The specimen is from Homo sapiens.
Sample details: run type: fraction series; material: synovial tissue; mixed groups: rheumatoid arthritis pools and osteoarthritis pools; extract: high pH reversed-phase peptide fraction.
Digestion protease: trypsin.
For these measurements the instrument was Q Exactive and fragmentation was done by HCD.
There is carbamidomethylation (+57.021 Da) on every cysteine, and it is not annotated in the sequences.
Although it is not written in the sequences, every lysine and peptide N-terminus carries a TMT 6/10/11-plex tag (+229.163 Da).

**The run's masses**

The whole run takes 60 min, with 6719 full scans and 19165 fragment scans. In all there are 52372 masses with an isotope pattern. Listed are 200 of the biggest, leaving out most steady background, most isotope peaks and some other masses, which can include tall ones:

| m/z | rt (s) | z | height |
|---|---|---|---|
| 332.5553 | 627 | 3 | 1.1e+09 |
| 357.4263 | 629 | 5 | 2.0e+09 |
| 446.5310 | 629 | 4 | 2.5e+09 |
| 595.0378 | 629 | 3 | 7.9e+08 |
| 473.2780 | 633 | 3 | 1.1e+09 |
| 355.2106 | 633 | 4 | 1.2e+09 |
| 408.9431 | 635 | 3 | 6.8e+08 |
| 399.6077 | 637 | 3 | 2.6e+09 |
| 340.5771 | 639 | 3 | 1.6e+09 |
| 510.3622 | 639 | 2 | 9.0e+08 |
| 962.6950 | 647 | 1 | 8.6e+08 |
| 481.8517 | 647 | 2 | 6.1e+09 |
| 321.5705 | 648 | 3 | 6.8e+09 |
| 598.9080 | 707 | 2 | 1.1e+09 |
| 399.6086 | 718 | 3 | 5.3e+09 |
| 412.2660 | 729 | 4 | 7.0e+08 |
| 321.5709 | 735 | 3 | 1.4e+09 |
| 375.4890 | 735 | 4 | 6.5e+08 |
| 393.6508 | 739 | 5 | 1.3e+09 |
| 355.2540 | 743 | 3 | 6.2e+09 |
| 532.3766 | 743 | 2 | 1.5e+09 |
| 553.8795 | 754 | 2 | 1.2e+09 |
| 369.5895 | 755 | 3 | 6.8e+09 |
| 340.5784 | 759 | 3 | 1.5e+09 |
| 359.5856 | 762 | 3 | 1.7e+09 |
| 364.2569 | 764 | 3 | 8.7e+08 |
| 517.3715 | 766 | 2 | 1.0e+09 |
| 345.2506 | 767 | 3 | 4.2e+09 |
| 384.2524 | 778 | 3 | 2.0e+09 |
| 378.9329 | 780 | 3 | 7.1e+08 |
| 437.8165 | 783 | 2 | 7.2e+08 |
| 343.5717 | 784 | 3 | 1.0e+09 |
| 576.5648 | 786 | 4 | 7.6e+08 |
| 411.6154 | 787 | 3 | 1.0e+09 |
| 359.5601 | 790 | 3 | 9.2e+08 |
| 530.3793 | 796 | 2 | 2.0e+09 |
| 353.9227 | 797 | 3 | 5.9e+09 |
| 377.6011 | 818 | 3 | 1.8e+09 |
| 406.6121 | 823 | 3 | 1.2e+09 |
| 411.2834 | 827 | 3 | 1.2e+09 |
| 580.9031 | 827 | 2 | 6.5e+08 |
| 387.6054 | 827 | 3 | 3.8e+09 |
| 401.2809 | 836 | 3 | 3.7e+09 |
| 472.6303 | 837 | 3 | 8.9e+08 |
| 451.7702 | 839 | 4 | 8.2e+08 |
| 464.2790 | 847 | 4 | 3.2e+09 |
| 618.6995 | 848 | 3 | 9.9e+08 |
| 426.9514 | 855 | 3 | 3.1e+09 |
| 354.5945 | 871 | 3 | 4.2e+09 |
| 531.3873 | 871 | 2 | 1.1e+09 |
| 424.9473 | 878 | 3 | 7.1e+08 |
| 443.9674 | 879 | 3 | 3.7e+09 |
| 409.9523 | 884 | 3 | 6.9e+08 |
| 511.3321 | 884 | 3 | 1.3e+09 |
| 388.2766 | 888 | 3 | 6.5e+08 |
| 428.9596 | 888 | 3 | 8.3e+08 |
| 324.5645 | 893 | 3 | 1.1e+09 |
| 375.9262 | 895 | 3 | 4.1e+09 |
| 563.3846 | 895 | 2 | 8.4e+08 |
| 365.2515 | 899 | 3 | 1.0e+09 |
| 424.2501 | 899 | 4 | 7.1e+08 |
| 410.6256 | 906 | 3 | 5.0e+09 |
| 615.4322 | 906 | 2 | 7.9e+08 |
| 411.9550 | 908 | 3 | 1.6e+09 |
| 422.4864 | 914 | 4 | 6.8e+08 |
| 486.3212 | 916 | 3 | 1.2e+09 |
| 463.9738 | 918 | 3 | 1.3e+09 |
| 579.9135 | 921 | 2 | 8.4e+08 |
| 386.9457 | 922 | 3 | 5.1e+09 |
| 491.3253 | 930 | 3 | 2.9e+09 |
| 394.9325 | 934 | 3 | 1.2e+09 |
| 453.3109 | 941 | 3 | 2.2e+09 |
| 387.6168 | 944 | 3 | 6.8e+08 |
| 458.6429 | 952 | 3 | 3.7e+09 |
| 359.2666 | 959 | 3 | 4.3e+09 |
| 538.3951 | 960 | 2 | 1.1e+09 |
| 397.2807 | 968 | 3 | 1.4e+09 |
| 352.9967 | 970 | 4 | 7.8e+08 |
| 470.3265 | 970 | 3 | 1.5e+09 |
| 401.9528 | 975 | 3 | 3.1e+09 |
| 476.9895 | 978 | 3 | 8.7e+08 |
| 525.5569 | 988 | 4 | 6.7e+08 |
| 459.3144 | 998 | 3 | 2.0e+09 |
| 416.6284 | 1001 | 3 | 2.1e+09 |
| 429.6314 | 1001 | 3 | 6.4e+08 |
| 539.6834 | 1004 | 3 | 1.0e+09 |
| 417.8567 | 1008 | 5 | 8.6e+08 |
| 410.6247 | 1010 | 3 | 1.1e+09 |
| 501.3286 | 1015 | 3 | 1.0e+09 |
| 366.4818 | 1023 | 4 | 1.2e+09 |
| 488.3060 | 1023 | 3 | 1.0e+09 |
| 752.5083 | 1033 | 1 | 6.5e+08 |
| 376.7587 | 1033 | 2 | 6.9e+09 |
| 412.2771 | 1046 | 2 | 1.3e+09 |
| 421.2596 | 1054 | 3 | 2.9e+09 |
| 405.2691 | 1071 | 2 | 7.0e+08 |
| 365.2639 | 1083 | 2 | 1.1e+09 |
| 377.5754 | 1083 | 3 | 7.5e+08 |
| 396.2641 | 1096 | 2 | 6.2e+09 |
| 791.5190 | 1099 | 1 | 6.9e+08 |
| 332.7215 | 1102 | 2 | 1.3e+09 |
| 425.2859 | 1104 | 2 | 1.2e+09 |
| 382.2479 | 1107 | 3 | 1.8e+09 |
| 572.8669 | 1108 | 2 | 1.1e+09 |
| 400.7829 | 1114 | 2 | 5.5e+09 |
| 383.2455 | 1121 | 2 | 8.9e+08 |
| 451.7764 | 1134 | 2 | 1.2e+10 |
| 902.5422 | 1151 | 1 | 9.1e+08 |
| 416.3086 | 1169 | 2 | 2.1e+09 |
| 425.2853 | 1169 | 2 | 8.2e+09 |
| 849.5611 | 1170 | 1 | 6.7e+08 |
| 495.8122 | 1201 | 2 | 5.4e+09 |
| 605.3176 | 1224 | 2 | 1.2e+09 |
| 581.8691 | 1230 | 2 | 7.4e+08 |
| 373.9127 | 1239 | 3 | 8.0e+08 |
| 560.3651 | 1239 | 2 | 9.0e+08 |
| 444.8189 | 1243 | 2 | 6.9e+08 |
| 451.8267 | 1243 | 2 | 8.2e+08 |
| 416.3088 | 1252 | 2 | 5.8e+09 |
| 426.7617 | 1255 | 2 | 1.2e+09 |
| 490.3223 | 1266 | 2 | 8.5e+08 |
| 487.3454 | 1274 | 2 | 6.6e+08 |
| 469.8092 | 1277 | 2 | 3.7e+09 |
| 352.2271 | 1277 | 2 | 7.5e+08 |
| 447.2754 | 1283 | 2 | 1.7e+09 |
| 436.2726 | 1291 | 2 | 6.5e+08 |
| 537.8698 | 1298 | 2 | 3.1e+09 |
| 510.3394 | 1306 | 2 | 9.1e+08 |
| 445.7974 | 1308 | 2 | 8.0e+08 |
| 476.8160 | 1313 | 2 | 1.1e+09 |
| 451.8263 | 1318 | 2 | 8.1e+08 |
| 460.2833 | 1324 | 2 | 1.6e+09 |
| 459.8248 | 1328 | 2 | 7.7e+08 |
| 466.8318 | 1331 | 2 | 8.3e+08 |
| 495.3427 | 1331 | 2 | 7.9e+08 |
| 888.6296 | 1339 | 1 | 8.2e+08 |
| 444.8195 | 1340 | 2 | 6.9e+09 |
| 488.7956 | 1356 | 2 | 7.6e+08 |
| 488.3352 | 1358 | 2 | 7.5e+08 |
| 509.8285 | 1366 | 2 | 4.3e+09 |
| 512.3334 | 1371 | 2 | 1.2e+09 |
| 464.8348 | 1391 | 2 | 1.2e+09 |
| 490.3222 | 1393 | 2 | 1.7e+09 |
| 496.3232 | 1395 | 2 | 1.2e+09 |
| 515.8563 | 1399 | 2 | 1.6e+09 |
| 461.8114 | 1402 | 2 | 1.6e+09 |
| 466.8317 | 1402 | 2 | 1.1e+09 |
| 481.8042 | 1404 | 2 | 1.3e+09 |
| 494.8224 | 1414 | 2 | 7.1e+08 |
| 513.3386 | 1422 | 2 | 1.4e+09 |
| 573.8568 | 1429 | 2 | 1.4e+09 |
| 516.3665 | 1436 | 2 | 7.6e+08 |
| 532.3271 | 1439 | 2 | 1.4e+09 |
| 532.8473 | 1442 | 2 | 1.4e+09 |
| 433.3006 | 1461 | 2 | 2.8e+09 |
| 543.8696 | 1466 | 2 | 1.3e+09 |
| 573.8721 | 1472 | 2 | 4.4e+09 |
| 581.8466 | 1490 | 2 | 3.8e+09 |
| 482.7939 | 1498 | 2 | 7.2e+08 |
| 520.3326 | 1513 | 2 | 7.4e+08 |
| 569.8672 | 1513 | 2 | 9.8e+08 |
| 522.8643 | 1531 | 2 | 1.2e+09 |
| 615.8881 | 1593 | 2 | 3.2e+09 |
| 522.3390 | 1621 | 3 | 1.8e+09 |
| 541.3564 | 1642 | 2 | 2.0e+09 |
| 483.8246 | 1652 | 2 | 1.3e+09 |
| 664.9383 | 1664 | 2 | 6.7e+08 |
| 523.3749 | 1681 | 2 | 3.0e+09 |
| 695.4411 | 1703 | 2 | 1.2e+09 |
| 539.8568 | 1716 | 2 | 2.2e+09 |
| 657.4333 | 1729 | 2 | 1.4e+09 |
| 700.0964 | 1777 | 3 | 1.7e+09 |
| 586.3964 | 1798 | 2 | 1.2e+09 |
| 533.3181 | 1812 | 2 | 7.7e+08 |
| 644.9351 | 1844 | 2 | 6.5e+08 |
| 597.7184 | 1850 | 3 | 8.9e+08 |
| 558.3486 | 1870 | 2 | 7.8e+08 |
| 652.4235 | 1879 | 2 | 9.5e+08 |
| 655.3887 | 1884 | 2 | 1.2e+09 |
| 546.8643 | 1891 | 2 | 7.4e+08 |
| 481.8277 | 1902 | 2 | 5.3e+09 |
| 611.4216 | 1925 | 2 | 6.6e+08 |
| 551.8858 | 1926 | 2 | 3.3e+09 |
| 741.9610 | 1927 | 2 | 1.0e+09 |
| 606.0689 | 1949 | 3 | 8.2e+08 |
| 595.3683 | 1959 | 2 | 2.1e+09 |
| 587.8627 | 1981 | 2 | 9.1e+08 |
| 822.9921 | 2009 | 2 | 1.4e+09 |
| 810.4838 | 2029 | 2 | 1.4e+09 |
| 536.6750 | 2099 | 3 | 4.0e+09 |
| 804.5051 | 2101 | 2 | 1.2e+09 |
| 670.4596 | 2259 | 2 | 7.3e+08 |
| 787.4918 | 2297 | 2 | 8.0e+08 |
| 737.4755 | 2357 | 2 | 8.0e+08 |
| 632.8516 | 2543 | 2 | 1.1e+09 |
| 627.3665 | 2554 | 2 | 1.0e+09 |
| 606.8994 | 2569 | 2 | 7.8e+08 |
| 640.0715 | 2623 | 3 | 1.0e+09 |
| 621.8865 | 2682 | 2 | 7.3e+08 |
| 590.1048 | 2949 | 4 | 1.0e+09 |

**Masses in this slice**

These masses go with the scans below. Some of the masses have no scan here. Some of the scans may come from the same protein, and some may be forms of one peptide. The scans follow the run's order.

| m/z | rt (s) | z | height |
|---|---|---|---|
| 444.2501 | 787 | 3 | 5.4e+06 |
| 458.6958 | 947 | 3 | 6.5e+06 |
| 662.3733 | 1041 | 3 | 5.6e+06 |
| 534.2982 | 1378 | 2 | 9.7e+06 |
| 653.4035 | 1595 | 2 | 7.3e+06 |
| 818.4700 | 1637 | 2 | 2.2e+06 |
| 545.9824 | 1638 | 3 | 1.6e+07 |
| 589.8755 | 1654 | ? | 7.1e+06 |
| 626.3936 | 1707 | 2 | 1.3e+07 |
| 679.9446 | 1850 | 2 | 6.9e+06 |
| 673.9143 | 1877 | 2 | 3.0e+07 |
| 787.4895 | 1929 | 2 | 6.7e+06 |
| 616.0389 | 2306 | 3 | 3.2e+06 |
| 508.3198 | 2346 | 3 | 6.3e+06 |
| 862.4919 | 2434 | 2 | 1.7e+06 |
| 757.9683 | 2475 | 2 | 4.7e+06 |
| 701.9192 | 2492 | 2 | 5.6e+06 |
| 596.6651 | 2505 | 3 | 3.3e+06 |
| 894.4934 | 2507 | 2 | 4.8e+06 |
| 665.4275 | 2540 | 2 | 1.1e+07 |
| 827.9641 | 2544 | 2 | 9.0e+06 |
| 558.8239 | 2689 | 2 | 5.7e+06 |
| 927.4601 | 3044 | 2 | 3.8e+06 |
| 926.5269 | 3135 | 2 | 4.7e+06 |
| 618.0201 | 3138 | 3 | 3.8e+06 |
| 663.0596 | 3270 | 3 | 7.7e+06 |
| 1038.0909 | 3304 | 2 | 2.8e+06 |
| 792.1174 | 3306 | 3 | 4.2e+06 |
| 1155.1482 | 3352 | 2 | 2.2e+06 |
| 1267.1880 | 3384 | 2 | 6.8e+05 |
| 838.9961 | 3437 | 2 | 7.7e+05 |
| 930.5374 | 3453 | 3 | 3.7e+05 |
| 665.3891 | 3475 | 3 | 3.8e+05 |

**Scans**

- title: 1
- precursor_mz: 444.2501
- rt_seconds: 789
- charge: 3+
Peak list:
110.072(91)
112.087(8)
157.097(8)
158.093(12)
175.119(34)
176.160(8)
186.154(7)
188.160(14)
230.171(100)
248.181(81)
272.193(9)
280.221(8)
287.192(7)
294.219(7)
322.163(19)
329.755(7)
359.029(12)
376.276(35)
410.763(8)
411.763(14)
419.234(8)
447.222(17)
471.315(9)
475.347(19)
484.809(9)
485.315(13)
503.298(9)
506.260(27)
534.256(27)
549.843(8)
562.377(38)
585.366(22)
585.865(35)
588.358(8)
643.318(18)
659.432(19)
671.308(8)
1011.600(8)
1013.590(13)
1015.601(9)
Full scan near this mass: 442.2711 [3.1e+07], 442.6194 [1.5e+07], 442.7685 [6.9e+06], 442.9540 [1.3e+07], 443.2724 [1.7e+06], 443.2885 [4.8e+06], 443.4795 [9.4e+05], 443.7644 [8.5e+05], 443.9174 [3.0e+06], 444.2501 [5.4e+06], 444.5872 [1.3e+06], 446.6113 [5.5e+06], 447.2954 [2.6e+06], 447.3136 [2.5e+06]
Peptide: GCSHPSVK picked at isotope +1 0.99
Protein: von Willebrand factor (VWF, P04275)
Peak labels: y(1) 376.276, y(2) 475.347, y(3) 562.377, y(4) 659.432, b(1) 287.192, b(2) 447.222, b(3) 534.256, b(4) 671.308, a(3) 506.260, a(4) 643.318, immonium H 110.072, cleaved tag 230.171

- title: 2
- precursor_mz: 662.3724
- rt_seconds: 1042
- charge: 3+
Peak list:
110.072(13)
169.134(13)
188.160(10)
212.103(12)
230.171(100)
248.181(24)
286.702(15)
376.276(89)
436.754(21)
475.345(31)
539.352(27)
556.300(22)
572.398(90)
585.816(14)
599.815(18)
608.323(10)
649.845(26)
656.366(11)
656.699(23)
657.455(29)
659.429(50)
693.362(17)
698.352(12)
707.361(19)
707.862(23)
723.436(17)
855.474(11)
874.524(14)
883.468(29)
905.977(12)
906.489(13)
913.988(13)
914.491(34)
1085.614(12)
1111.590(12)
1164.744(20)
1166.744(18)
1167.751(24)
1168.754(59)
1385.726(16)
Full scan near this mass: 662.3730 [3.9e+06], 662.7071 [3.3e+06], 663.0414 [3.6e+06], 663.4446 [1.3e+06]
Peptide: GLRPSCPNSQSPVK 0.99
Protein: von Willebrand factor (VWF, P04275)
Peak labels: y(1) 376.276, y(2) 475.345, y(3) 572.398, y(3)++ 286.702, y(4) 659.429, y(6) 874.524, y(8) 1085.614, b(8) 1111.590, b(8)++ 556.300, b(9)++ 599.815, b(11)++ 707.361, b(3)-NH3 539.352, b(5)-NH3 723.436, b(6)-NH3 883.468, b(11)-H2O++ 698.352, precursor-H2O+++ 656.366, precursor-NH3+++ 656.699, int PN 212.103, cleaved tag 230.171, b(11)++ iso1 707.862

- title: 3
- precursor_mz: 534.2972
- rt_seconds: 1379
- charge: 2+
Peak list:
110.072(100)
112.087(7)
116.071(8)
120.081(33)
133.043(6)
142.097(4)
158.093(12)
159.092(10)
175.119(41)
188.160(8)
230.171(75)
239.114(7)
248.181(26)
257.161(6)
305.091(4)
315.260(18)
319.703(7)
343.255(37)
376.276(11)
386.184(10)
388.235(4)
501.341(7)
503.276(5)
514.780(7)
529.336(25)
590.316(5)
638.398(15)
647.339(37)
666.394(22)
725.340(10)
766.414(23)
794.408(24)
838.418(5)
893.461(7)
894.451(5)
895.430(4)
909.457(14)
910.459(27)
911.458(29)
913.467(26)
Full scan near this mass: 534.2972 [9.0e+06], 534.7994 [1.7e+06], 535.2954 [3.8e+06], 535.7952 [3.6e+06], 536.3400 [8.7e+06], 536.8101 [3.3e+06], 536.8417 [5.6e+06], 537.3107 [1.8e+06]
Peptide: LCSGFVR 0.99
Protein: von Willebrand factor (VWF, P04275)
Peak labels: y(1) 175.119, y(6) 725.340, b(1) 343.255, b(3) 590.316, b(4) 647.339, b(5) 794.408, y(1)-NH3 158.093, y(2)-NH3 257.161, a(1) 315.260, a(5) 766.414, int CSG 305.091, immonium R-NH3 112.087, immonium F 120.081, immonium C(cam) 133.043, cleaved tag 230.171

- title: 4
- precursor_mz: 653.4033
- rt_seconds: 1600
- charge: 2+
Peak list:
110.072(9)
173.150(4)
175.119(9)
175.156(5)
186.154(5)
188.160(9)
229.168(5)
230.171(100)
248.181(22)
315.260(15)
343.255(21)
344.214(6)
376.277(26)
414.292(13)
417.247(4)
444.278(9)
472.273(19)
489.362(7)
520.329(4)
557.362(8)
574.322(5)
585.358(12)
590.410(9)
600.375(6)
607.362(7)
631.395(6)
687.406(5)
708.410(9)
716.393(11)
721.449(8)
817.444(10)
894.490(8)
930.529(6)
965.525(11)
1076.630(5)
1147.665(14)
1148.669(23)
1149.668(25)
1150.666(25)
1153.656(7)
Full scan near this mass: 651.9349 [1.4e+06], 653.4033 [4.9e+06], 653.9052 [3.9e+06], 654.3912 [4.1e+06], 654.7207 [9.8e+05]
Peptide: GGQIMTLK 0.99
Protein: von Willebrand factor (VWF, P04275)
Peak labels: y(1) 376.277, y(2) 489.362, y(3) 590.410, y(4) 721.449, b(2) 344.214, b(3) 472.273, b(4) 585.358, b(5) 716.393, b(6) 817.444, b(7) 930.529, a(3) 444.278, a(4) 557.362, cleaved tag 230.171

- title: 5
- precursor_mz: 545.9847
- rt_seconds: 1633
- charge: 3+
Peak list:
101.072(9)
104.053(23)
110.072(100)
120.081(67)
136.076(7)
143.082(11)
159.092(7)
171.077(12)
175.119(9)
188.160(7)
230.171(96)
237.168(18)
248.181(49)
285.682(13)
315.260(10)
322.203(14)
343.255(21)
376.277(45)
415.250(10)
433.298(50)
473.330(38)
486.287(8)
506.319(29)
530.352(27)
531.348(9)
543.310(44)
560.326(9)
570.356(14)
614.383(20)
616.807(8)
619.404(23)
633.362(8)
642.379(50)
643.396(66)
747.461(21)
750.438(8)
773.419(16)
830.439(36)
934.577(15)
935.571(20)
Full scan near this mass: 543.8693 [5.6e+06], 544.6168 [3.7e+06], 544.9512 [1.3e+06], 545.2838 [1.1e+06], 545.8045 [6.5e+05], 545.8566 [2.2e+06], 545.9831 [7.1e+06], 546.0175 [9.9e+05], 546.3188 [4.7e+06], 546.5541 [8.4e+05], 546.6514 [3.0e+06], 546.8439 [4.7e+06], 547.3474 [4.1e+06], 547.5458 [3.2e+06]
Peptide: LYLQMSTHGK 0.99
Protein: Cartilage acidic protein 1 (CRTAC1, Q9NQ79)
Peak labels: y(1) 376.277, y(2) 433.298, y(3) 570.356, y(3)++ 285.682, b(1) 343.255, b(2) 506.319, b(3) 619.404, b(4) 747.461, a(1) 315.260, immonium Q 101.072, immonium M 104.053, immonium H 110.072, immonium Y 136.076, cleaved tag 230.171

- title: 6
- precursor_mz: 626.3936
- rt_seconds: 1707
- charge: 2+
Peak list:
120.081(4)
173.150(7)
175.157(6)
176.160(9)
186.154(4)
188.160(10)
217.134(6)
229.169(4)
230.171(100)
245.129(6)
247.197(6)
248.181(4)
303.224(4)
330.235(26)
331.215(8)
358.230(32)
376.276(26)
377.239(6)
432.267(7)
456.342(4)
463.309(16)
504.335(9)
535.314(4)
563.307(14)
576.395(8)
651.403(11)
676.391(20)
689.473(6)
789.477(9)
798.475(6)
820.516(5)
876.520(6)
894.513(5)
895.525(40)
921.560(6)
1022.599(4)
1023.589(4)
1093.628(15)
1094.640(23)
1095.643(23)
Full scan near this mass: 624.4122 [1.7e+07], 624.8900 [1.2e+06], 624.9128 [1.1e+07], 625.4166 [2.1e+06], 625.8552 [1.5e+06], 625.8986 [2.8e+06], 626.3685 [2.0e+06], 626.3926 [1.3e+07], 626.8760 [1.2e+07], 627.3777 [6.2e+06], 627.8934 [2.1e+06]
Peptide: TTMLLSK 0.99
Protein: Dynactin subunit 3 (DCTN3, O75935)
Peak labels: y(1) 376.276, y(2) 463.309, y(3) 576.395, y(4) 689.473, y(5) 820.516, y(6) 921.560, b(1) 331.215, b(2) 432.267, b(3) 563.307, b(4) 676.391, b(5) 789.477, b(6) 876.520, a(1) 303.224, a(3) 535.314, cleaved tag 230.171

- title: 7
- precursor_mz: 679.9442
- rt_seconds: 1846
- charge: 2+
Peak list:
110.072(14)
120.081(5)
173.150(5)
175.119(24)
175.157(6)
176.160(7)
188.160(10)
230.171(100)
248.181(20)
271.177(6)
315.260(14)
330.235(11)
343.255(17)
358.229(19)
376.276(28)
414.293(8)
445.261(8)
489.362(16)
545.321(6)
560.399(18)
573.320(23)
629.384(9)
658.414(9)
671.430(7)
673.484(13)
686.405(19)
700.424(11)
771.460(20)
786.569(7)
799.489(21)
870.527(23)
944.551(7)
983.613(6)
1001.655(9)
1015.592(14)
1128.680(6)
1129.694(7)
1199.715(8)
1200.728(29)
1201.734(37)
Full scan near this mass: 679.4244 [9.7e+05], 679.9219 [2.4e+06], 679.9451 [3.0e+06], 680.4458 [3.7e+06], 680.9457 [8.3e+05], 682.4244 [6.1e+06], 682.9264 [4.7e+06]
Peptide: QSQLLALK 0.99
Protein: CDK5 regulatory subunit-associated protein 3 (CDK5RAP3, Q96JB5)
Peak labels: y(1) 376.276, y(2) 489.362, y(3) 560.399, y(4) 673.484, y(5) 786.569, y(7) 1001.655, b(1) 358.229, b(2) 445.261, b(3) 573.320, b(4) 686.405, b(5) 799.489, b(6) 870.527, b(7) 983.613, a(1) 330.235, a(3) 545.321, a(4) 658.414, precursor-NH3++ 671.430, cleaved tag 230.171

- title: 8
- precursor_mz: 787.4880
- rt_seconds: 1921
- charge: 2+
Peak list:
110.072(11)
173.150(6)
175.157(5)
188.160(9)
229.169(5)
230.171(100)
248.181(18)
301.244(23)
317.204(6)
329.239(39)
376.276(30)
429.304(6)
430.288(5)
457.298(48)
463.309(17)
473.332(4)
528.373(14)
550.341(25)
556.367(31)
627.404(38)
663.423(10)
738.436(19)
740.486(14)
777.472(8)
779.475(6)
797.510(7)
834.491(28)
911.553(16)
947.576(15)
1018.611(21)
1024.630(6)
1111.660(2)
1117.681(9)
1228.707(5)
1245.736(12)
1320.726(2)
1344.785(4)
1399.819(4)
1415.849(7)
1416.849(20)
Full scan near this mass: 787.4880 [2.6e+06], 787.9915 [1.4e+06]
Peptide: VQVALGNISSK 0.99
Protein: Dynactin subunit 3 (DCTN3, O75935)
Peak labels: y(1) 376.276, y(2) 463.309, y(3) 550.341, y(4) 663.423, y(5) 777.472, y(6) 834.491, y(7) 947.576, y(8) 1018.611, y(9) 1117.681, y(10) 1245.736, b(1) 329.239, b(2) 457.298, b(3) 556.367, b(4) 627.404, b(5) 740.486, b(6) 797.510, b(7) 911.553, b(8) 1024.630, b(9) 1111.660, y(10)-NH3 1228.707, a(1) 301.244, a(2) 429.304, a(3) 528.373, cleaved tag 230.171

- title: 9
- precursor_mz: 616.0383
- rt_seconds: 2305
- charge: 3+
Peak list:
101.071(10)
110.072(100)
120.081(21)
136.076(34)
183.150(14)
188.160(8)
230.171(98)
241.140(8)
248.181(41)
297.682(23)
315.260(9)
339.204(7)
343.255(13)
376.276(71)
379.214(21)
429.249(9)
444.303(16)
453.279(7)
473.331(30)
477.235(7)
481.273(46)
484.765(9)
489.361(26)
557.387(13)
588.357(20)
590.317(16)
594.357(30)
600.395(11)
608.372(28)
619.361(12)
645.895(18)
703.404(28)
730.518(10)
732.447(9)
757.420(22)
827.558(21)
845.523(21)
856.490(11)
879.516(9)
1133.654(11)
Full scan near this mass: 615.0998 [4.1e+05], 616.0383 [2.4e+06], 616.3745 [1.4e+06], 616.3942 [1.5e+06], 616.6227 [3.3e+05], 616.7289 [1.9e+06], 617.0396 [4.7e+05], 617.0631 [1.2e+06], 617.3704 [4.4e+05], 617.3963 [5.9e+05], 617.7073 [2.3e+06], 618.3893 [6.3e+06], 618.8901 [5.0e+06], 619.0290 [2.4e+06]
Peptide: NHLYVYPLQLK 0.99
Protein: Dedicator of cytokinesis protein 11 (DOCK11, Q5JSL3)
Peak labels: y(1) 376.276, y(2) 489.361, y(5) 827.558, b(2) 481.273, b(2)++ 241.140, b(3) 594.357, b(3)++ 297.682, b(4) 757.420, b(4)++ 379.214, b(5) 856.490, y(3)-NH3 600.395, a(2) 453.279, int PLQ 339.204, immonium Q 101.071, immonium H 110.072, immonium Y 136.076, cleaved tag 230.171

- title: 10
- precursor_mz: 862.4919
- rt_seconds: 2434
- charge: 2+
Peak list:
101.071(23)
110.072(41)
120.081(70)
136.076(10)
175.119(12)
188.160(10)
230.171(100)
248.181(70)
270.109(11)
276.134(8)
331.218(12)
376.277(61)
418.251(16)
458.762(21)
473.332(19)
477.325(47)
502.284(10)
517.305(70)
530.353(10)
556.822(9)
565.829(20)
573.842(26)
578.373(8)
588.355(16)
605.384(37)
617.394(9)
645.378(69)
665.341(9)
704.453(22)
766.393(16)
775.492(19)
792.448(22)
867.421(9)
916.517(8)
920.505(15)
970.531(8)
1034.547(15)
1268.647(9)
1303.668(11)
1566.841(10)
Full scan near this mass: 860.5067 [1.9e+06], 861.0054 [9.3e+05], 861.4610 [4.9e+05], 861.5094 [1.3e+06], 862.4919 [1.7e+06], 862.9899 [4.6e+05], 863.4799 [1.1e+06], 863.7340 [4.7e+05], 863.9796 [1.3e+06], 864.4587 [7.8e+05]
Peptide: TYGMANLLTGPK 0.55; or something unlisted 0.45
Protein: Synaptic vesicle membrane protein VAT-1 homolog (VAT1, Q99536), if the peptide is right
Peak labels: y(1) 376.277, y(2) 473.332, y(3) 530.353, b(1) 331.218, b(6) 867.421, immonium Y 136.076, cleaved tag 230.171

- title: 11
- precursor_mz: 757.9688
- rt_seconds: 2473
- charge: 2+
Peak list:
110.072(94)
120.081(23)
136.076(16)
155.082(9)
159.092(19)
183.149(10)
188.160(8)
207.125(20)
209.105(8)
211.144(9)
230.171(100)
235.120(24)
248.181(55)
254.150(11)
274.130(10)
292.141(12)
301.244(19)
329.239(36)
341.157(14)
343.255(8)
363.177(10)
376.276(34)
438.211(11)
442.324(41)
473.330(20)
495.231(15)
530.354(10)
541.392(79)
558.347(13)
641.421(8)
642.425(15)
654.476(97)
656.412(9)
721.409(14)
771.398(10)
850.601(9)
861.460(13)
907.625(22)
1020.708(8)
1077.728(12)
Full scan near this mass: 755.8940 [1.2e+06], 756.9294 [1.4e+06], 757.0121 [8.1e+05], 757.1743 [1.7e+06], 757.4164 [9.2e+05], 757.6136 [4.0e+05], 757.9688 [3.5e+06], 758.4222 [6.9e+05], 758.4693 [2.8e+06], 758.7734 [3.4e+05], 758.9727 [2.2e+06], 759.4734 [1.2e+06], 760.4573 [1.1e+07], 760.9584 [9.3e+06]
Peptide: VIVIPVGIGPHAN 0.99
Protein: von Willebrand factor (VWF, P04275)
Peak labels: y(3) 341.157, y(4) 438.211, y(5) 495.231, y(9) 861.460, b(1) 329.239, b(2) 442.324, b(3) 541.392, b(4) 654.476, b(6) 850.601, b(7) 907.625, b(8) 1020.708, b(9) 1077.728, a(1) 301.244, int GP 155.082, int IP-CO 183.149, int PH-CO 207.125, int HA 209.105, int IP 211.144, int PH 235.120, int PVG 254.150, int GPH 292.141, int GPHA 363.177, immonium H 110.072, cleaved tag 230.171

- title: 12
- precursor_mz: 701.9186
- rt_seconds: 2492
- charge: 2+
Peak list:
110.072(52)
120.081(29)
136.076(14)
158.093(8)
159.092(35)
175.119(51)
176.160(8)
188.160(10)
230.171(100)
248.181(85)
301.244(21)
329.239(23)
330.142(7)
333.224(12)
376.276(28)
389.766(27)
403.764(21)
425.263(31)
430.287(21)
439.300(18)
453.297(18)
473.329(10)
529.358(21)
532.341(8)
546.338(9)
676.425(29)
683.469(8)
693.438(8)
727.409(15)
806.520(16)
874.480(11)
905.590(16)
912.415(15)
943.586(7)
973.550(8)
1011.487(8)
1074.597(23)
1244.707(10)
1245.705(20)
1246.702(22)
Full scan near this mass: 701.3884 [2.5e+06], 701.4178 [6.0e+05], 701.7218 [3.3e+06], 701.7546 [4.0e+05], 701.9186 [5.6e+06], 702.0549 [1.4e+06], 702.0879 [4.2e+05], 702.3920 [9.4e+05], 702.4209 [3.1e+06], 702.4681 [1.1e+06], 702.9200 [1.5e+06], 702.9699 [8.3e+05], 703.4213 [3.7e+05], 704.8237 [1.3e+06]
Peptide: VTVFPIGIGDR 0.99
Protein: von Willebrand factor (VWF, P04275)
Peak labels: y(1) 175.119, y(7) 727.409, y(8) 874.480, y(9) 973.550, y(10) 1074.597, b(1) 329.239, b(2) 430.287, b(3) 529.358, b(4) 676.425, b(7) 943.586, y(1)-NH3 158.093, y(3)-NH3 330.142, a(1) 301.244, immonium F 120.081, cleaved tag 230.171

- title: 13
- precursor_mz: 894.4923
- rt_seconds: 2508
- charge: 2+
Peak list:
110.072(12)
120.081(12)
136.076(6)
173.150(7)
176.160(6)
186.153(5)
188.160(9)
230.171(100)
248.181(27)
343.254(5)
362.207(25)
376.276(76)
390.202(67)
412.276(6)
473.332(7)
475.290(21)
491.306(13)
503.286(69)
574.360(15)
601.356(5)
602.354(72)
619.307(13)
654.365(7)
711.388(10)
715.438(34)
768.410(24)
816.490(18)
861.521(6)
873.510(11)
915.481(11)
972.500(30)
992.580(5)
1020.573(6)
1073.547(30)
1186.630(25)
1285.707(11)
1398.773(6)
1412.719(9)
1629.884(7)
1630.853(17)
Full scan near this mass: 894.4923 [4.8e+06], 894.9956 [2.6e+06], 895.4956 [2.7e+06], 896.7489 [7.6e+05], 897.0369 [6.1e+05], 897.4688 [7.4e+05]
Peptide: CLVLTGFGGYDK 0.99
Protein: Synaptic vesicle membrane protein VAT-1 homolog (VAT1, Q99536)
Peak labels: y(1) 376.276, y(2) 491.306, y(3) 654.365, y(4) 711.388, y(5) 768.410, y(6) 915.481, y(7) 972.500, y(8) 1073.547, y(9) 1186.630, y(10) 1285.707, y(11) 1398.773, b(1) 390.202, b(2) 503.286, b(3) 602.354, b(4) 715.438, b(5) 816.490, b(6) 873.510, b(7) 1020.573, b(11) 1412.719, a(1) 362.207, a(2) 475.290, a(3) 574.360, a(7) 992.580, immonium F 120.081, immonium Y 136.076, cleaved tag 230.171

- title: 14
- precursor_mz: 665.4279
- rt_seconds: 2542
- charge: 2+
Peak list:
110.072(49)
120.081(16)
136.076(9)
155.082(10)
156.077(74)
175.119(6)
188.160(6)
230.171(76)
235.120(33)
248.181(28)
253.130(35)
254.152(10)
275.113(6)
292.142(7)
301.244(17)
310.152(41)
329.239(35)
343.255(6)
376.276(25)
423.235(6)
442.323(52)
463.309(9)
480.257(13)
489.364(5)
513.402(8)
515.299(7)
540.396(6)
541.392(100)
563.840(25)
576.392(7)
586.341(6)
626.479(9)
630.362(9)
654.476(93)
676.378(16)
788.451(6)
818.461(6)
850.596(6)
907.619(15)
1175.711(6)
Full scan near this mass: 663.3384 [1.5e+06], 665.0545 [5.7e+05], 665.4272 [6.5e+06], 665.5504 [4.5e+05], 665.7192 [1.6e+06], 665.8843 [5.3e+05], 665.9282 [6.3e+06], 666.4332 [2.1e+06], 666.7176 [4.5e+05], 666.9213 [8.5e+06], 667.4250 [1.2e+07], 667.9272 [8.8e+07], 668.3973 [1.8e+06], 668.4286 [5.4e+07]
Relative to scan 11, this peptide measures about 185.08 Da lighter. Shared peaks include that scan's b(1), b(2), b(3), b(4), b(6) and b(7). Moved by the same mass: scan 11's y(3) to 156.077 (y(1) here), y(4) to 253.130 (y(2) here), y(5) to 310.152 (y(3) here), y(9) to 676.378 (y(7) here).
Peptide: VIVIPVGIGPH 0.99
Protein: von Willebrand factor (VWF, P04275)
Peak labels: y(1) 156.077, y(2) 253.130, y(3) 310.152, y(4) 423.235, y(5) 480.257, y(7) 676.378, b(1) 329.239, b(2) 442.323, b(3) 541.392, b(4) 654.476, b(6) 850.596, b(7) 907.619, y(2)-H2O 235.120, y(3)-H2O 292.142, a(1) 301.244, a(3) 513.402, a(4) 626.479, int GP 155.082, int PVG 254.152, immonium H 110.072, cleaved tag 230.171

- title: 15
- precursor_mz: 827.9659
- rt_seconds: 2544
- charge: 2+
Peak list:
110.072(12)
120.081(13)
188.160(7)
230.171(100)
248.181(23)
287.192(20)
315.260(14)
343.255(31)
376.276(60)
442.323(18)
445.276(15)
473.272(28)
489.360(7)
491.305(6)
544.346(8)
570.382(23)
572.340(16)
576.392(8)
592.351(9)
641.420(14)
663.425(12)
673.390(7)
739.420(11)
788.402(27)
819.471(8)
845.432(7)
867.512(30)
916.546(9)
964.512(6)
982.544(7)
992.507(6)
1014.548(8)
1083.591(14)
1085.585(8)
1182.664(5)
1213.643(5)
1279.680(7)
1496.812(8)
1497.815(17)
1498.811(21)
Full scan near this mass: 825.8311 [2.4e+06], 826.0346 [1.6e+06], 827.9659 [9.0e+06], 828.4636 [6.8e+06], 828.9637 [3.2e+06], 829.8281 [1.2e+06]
Peptide: GWVTDGFSSLK 0.99
Protein: Apolipoprotein C-III (APOC3, P02656)
Peak labels: y(1) 376.276, y(2) 489.360, y(3) 576.392, y(4) 663.425, y(6) 867.512, y(7) 982.544, y(8) 1083.591, y(9) 1182.664, b(1) 287.192, b(2) 473.272, b(3) 572.340, b(4) 673.390, b(6) 845.432, b(7) 992.507, a(2) 445.276, a(3) 544.346, a(7) 964.512, immonium F 120.081, cleaved tag 230.171
Likely co-fragmented peptide: LVQAFQFTDK/2 at m/z 827.99, with b(2) 442.323, y(2) 491.305, b(3) 570.382, y(3) 592.351, b(4) 641.420, y(4) 739.420, b(6) 916.546, y(6) 1014.548, y(7) 1085.585, y(8) 1213.643

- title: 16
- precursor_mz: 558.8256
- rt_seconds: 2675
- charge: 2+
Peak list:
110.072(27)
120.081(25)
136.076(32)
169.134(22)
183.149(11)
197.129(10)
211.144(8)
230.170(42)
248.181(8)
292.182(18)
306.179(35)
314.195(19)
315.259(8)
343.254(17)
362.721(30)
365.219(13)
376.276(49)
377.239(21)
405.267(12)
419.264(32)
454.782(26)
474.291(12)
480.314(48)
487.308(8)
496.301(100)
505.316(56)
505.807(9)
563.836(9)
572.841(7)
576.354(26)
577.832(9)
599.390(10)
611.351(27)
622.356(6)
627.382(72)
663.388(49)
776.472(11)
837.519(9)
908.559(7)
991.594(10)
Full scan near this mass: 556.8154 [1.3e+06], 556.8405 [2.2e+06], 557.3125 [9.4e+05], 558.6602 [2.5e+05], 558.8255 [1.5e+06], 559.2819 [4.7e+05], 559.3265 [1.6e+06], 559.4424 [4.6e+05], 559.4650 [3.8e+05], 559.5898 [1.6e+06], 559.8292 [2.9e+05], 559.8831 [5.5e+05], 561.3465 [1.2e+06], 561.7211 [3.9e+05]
Peptide: FPHLAVGF 0.90
Protein: Blood group Rh(D) polypeptide (RHD, Q02161) (or a close relative)
Peak labels: b(1) 377.239, b(2) 474.291, b(3) 611.351, b(4)++ 362.721, immonium H 110.072, immonium F 120.081, cleaved tag 230.170

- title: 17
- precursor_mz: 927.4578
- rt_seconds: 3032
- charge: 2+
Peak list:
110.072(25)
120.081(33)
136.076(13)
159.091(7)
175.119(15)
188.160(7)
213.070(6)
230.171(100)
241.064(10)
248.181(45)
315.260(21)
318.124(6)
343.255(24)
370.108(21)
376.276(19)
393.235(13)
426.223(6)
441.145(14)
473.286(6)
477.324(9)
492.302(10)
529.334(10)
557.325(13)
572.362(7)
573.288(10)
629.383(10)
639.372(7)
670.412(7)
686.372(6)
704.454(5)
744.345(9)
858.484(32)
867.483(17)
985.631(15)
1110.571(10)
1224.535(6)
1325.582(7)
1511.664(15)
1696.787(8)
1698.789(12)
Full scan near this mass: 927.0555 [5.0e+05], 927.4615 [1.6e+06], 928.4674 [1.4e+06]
Peptide: IWTSYTEYVFCR 0.90
Protein: BTB/POZ domain-containing protein KCTD12 (KCTD12, Q96CX2)
Peak labels: y(1) 175.119, y(5) 744.345, y(9) 1224.535, y(10) 1325.582, y(11) 1511.664, b(1) 343.255, b(2) 529.334, b(7) 1110.571, y(2)-NH3 318.124, a(1) 315.260, immonium F 120.081, immonium Y 136.076, immonium W 159.091, cleaved tag 230.171

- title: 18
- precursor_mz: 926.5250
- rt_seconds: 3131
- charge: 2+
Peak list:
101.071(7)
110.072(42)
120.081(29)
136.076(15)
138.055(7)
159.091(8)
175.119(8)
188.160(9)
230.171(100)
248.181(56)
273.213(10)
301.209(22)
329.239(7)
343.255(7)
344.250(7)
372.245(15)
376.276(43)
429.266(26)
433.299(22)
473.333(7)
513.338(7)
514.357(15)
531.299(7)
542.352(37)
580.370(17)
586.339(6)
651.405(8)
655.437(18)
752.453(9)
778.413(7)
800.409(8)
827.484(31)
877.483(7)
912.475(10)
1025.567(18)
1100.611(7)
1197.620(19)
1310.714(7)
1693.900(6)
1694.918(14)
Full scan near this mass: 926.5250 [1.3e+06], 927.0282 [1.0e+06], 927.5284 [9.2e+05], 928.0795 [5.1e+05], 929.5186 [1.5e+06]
Peptide: AAGLIGDLCTAFGK 0.99
Protein: Importin subunit beta-1 (KPNB1, Q14974)
Peak labels: y(1) 376.276, y(2) 433.299, y(3) 580.370, y(4) 651.405, y(5) 752.453, y(6) 912.475, y(7) 1025.567, y(9) 1197.620, y(10) 1310.714, b(1) 301.209, b(2) 372.245, b(3) 429.266, b(4) 542.352, b(5) 655.437, b(7) 827.484, b(9) 1100.611, a(1) 273.213, a(2) 344.250, a(4) 514.357, immonium F 120.081, cleaved tag 230.171

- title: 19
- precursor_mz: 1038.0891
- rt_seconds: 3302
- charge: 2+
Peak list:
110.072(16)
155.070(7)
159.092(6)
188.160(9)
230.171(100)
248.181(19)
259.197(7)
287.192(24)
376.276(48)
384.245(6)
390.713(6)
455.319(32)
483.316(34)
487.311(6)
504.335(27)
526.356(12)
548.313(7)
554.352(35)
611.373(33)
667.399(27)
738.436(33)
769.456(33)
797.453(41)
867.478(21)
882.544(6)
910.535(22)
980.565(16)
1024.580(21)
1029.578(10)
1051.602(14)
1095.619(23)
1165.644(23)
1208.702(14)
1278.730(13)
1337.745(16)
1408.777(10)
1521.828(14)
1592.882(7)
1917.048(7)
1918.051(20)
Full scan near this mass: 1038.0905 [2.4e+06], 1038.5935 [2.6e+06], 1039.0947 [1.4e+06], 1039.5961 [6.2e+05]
Peptide: GPVAGWINALEAYQK 0.99
Protein: Cytosolic non-specific dipeptidase (CNDP2, Q96KP4)
Peak labels: y(1) 376.276, y(2) 504.335, y(3) 667.399, y(4) 738.436, y(5) 867.478, y(6) 980.565, y(7) 1051.602, y(8) 1165.644, y(9) 1278.730, y(11) 1521.828, b(1) 287.192, b(2) 384.245, b(3) 483.316, b(4) 554.352, b(5) 611.373, b(6) 797.453, b(7) 910.535, b(8) 1024.580, b(9) 1095.619, b(10) 1208.702, b(11) 1337.745, b(12) 1408.777, y(2)-NH3 487.311, a(1) 259.197, a(3) 455.319, a(4) 526.356, a(6) 769.456, a(7) 882.544, precursor-NH3++ 1029.578, immonium W 159.092, cleaved tag 230.171

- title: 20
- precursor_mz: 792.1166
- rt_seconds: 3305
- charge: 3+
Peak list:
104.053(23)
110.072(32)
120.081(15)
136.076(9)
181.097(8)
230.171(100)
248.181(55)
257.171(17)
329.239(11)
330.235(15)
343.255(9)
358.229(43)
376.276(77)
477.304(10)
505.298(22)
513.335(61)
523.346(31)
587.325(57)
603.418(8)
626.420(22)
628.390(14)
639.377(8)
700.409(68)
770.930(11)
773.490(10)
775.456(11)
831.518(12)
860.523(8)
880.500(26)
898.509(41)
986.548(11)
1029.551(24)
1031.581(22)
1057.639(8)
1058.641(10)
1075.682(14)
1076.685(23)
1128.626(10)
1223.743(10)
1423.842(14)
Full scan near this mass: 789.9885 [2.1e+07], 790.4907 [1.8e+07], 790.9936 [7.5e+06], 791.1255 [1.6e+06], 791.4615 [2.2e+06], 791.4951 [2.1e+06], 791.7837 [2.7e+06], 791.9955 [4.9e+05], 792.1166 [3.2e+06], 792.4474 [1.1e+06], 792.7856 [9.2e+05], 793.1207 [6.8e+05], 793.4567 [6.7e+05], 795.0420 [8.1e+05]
Peptide: IEDLPTMVTLGNSFLHK picked at isotope +1 0.99
Protein: von Willebrand factor (VWF, P04275)
Peak labels: y(1) 376.276, y(2) 513.335, y(2)++ 257.171, y(3) 626.420, y(4) 773.490, y(5) 860.523, y(7) 1031.581, b(1) 343.255, b(3) 587.325, b(4) 700.409, b(6) 898.509, b(7) 1029.551, b(8) 1128.626, b(6)-H2O 880.500, immonium M 104.053, immonium H 110.072, immonium F 120.081, cleaved tag 230.171

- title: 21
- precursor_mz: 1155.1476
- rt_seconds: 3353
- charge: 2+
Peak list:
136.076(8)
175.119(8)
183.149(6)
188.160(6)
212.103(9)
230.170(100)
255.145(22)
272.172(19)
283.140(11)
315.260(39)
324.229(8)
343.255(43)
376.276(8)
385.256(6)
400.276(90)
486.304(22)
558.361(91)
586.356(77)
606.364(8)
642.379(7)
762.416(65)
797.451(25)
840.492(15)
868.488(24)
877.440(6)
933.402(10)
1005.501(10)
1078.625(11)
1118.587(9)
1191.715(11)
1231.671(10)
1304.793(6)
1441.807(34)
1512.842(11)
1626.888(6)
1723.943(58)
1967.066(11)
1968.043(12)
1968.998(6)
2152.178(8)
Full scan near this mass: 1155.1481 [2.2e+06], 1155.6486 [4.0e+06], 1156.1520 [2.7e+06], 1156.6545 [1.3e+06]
Peptide: IGWPNAPILIQDFETLPR 0.99
Protein: von Willebrand factor (VWF, P04275)
Peak labels: y(1) 175.119, y(2) 272.172, y(3) 385.256, y(4) 486.304, y(6) 762.416, y(7) 877.440, y(8) 1005.501, y(9) 1118.587, y(10) 1231.671, y(12) 1441.807, y(13) 1512.842, y(14) 1626.888, y(15) 1723.943, b(1) 343.255, b(2) 400.276, b(3) 586.356, b(5) 797.451, b(6) 868.488, b(8) 1078.625, b(9) 1191.715, b(10) 1304.793, y(2)-NH3 255.145, a(1) 315.260, a(3) 558.361, a(6) 840.492, int PN 212.103, int PNA 283.140, int PIL 324.229, int PNAPIL 606.364, cleaved tag 230.170

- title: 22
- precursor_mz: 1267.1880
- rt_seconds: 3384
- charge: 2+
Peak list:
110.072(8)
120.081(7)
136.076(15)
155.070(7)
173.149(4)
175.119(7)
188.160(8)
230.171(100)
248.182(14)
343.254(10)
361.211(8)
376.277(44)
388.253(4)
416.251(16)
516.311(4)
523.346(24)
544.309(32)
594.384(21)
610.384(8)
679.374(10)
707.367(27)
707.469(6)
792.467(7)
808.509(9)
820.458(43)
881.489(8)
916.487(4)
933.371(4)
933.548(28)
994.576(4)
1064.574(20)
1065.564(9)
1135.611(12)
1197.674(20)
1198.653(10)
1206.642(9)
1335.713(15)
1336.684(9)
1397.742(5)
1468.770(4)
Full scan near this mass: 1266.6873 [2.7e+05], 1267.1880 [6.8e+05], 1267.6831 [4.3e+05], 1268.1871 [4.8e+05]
Peptide: WQYLLMAAEPYETIAFK picked at isotope +1 0.99
Protein: Splicing factor 3A subunit 2 (SF3A2, Q15428)
Peak labels: y(1) 376.277, y(2) 523.346, y(3) 594.384, y(4) 707.469, y(5) 808.509, y(8) 1197.674, y(10) 1397.742, y(11) 1468.770, b(1) 416.251, b(2) 544.309, b(3) 707.367, b(4) 820.458, b(5) 933.548, b(6) 1064.574, b(7) 1135.611, b(8) 1206.642, b(9) 1335.713, a(1) 388.253, a(2) 516.311, a(3) 679.374, a(4) 792.467, immonium F 120.081, immonium Y 136.076, cleaved tag 230.171

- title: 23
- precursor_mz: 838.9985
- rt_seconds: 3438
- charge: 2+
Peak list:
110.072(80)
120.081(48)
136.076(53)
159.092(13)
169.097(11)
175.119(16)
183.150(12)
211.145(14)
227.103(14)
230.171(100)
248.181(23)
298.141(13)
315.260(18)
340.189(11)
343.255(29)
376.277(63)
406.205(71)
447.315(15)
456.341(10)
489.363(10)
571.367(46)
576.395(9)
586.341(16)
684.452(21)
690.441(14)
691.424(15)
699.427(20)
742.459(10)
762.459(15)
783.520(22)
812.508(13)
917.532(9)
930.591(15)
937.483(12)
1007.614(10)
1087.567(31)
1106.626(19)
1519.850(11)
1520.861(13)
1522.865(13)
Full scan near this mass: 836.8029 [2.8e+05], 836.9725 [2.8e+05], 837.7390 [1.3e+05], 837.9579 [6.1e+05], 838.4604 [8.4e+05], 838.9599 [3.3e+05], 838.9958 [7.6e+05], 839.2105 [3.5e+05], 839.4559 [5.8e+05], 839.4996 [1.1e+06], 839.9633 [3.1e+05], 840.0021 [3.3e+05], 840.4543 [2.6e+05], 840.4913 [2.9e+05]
Peptide: LLDLVFLLDGSSR 0.99
Protein: von Willebrand factor (VWF, P04275)
Peak labels: y(1) 175.119, y(4) 406.205, y(10) 1106.626, b(1) 343.255, b(2) 456.341, b(3) 571.367, b(4) 684.452, b(5) 783.520, b(6) 930.591, a(1) 315.260, immonium F 120.081, cleaved tag 230.171

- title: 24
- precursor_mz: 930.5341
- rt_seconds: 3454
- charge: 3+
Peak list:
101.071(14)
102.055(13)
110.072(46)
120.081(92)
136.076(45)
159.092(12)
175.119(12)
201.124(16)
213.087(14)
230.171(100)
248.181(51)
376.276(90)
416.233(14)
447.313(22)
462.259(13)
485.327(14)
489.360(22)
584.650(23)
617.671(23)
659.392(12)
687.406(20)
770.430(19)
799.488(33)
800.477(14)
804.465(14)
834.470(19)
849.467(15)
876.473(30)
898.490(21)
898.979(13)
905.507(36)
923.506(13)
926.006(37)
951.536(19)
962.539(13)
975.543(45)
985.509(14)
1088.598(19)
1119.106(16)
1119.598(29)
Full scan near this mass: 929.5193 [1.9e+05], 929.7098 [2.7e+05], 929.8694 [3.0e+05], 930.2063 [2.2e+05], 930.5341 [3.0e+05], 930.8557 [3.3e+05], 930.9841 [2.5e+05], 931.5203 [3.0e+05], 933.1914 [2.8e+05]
Peptide: NPFVFAPTLLTVAVHFEEVAK picked at isotope +2 0.90
Protein: Afamin (AFM, P43652)
Peak labels: y(1) 376.276, y(2) 447.313, y(5) 804.465, y(6) 951.536, y(7) 1088.598, b(4) 687.406, b(5) 834.470, b(6) 905.507, immonium E 102.055, immonium H 110.072, immonium F 120.081, cleaved tag 230.171

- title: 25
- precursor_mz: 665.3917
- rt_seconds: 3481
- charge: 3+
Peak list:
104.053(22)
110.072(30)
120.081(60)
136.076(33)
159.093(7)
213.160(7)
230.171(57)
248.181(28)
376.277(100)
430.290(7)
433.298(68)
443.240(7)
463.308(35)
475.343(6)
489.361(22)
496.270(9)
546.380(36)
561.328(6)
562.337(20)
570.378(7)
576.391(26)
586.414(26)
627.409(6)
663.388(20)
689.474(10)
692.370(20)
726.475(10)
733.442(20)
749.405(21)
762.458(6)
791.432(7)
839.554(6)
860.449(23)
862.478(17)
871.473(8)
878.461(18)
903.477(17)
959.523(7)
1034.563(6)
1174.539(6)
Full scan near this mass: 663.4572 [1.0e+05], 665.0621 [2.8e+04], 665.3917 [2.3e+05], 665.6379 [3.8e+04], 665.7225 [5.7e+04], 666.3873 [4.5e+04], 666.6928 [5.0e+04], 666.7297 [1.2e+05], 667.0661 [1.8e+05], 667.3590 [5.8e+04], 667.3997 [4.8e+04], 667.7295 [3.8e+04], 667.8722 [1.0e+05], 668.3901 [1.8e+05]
Peptide: MVTMVSVLEDLIGK picked at isotope +1 0.99
Protein: CDK5 regulatory subunit-associated protein 3 (CDK5RAP3, Q96JB5)
Peak labels: y(1) 376.277, y(2) 433.298, y(3) 546.380, b(3) 561.328, b(4) 692.370, b(5) 791.432, b(6) 878.461, b(6)-H2O 860.449, b(7)-H2O 959.523, immonium M 104.053, cleaved tag 230.171

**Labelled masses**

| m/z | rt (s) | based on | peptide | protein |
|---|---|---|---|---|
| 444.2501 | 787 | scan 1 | GCSHPSVK picked at isotope +1 | VWF |
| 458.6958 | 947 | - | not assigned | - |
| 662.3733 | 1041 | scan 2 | GLRPSCPNSQSPVK | VWF |
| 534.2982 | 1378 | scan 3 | LCSGFVR | VWF |
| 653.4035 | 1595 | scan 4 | GGQIMTLK | VWF |
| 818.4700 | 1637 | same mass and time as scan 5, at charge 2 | LYLQMSTHGK | CRTAC1 |
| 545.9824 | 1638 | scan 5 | LYLQMSTHGK | CRTAC1 |
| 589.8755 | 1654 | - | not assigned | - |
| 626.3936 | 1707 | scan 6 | TTMLLSK | DCTN3 |
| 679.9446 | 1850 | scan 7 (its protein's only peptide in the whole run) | QSQLLALK | CDK5RAP3 (rests on one peptide) |
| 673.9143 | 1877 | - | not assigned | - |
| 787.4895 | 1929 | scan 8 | VQVALGNISSK | DCTN3 |
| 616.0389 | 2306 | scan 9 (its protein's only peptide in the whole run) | NHLYVYPLQLK | DOCK11 (rests on one peptide) |
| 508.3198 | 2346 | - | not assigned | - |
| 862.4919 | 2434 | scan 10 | TYGMANLLTGPK (uncertain) | VAT1, if the peptide is right |
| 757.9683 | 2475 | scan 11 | VIVIPVGIGPHAN | VWF |
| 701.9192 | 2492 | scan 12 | VTVFPIGIGDR | VWF |
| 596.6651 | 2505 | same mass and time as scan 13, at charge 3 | CLVLTGFGGYDK | VAT1 |
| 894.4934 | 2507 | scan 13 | CLVLTGFGGYDK | VAT1 |
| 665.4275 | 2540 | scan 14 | VIVIPVGIGPH | VWF |
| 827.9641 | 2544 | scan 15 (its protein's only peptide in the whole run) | GWVTDGFSSLK | APOC3 (rests on one peptide) |
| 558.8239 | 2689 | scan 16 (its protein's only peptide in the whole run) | FPHLAVGF | RHD (or a close relative) (rests on one peptide) |
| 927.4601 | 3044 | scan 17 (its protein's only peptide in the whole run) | IWTSYTEYVFCR | KCTD12 (rests on one peptide) |
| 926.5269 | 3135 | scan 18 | AAGLIGDLCTAFGK | KPNB1 |
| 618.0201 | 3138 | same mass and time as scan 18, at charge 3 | AAGLIGDLCTAFGK | KPNB1 |
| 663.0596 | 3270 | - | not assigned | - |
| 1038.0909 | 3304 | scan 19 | GPVAGWINALEAYQK | CNDP2 |
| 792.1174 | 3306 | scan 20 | IEDLPTMVTLGNSFLHK picked at isotope +1 | VWF |
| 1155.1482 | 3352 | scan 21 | IGWPNAPILIQDFETLPR | VWF |
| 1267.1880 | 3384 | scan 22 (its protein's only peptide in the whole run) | WQYLLMAAEPYETIAFK picked at isotope +1 | SF3A2 (rests on one peptide) |
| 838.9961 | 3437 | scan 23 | LLDLVFLLDGSSR | VWF |
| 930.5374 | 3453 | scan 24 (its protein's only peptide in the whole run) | NPFVFAPTLLTVAVHFEEVAK picked at isotope +2 | AFM (rests on one peptide) |
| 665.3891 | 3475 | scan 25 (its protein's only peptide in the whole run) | MVTMVSVLEDLIGK picked at isotope +1 | CDK5RAP3 (rests on one peptide) |

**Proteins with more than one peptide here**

- Scans 1, 2, 3, 4, 11, 12, 14, 20, 21 and 23: 10 peptides of von Willebrand factor (VWF, P04275). These scans cover residues 913-920, 1275-1287, 1409-1421, 1642-1659, 1820-1830, 1854-1877, 1922-1935 and 2655-2662 of its 2813 residues.
- Scans 6 and 8: 2 peptides of Dynactin subunit 3 (DCTN3, O75935). These scans cover residues 40-50 and 157-163 of its 186 residues.
- Scans 7 and 25: 2 peptides of CDK5 regulatory subunit-associated protein 3 (CDK5RAP3, Q96JB5). These scans cover residues 398-411 and 443-450 of its 506 residues.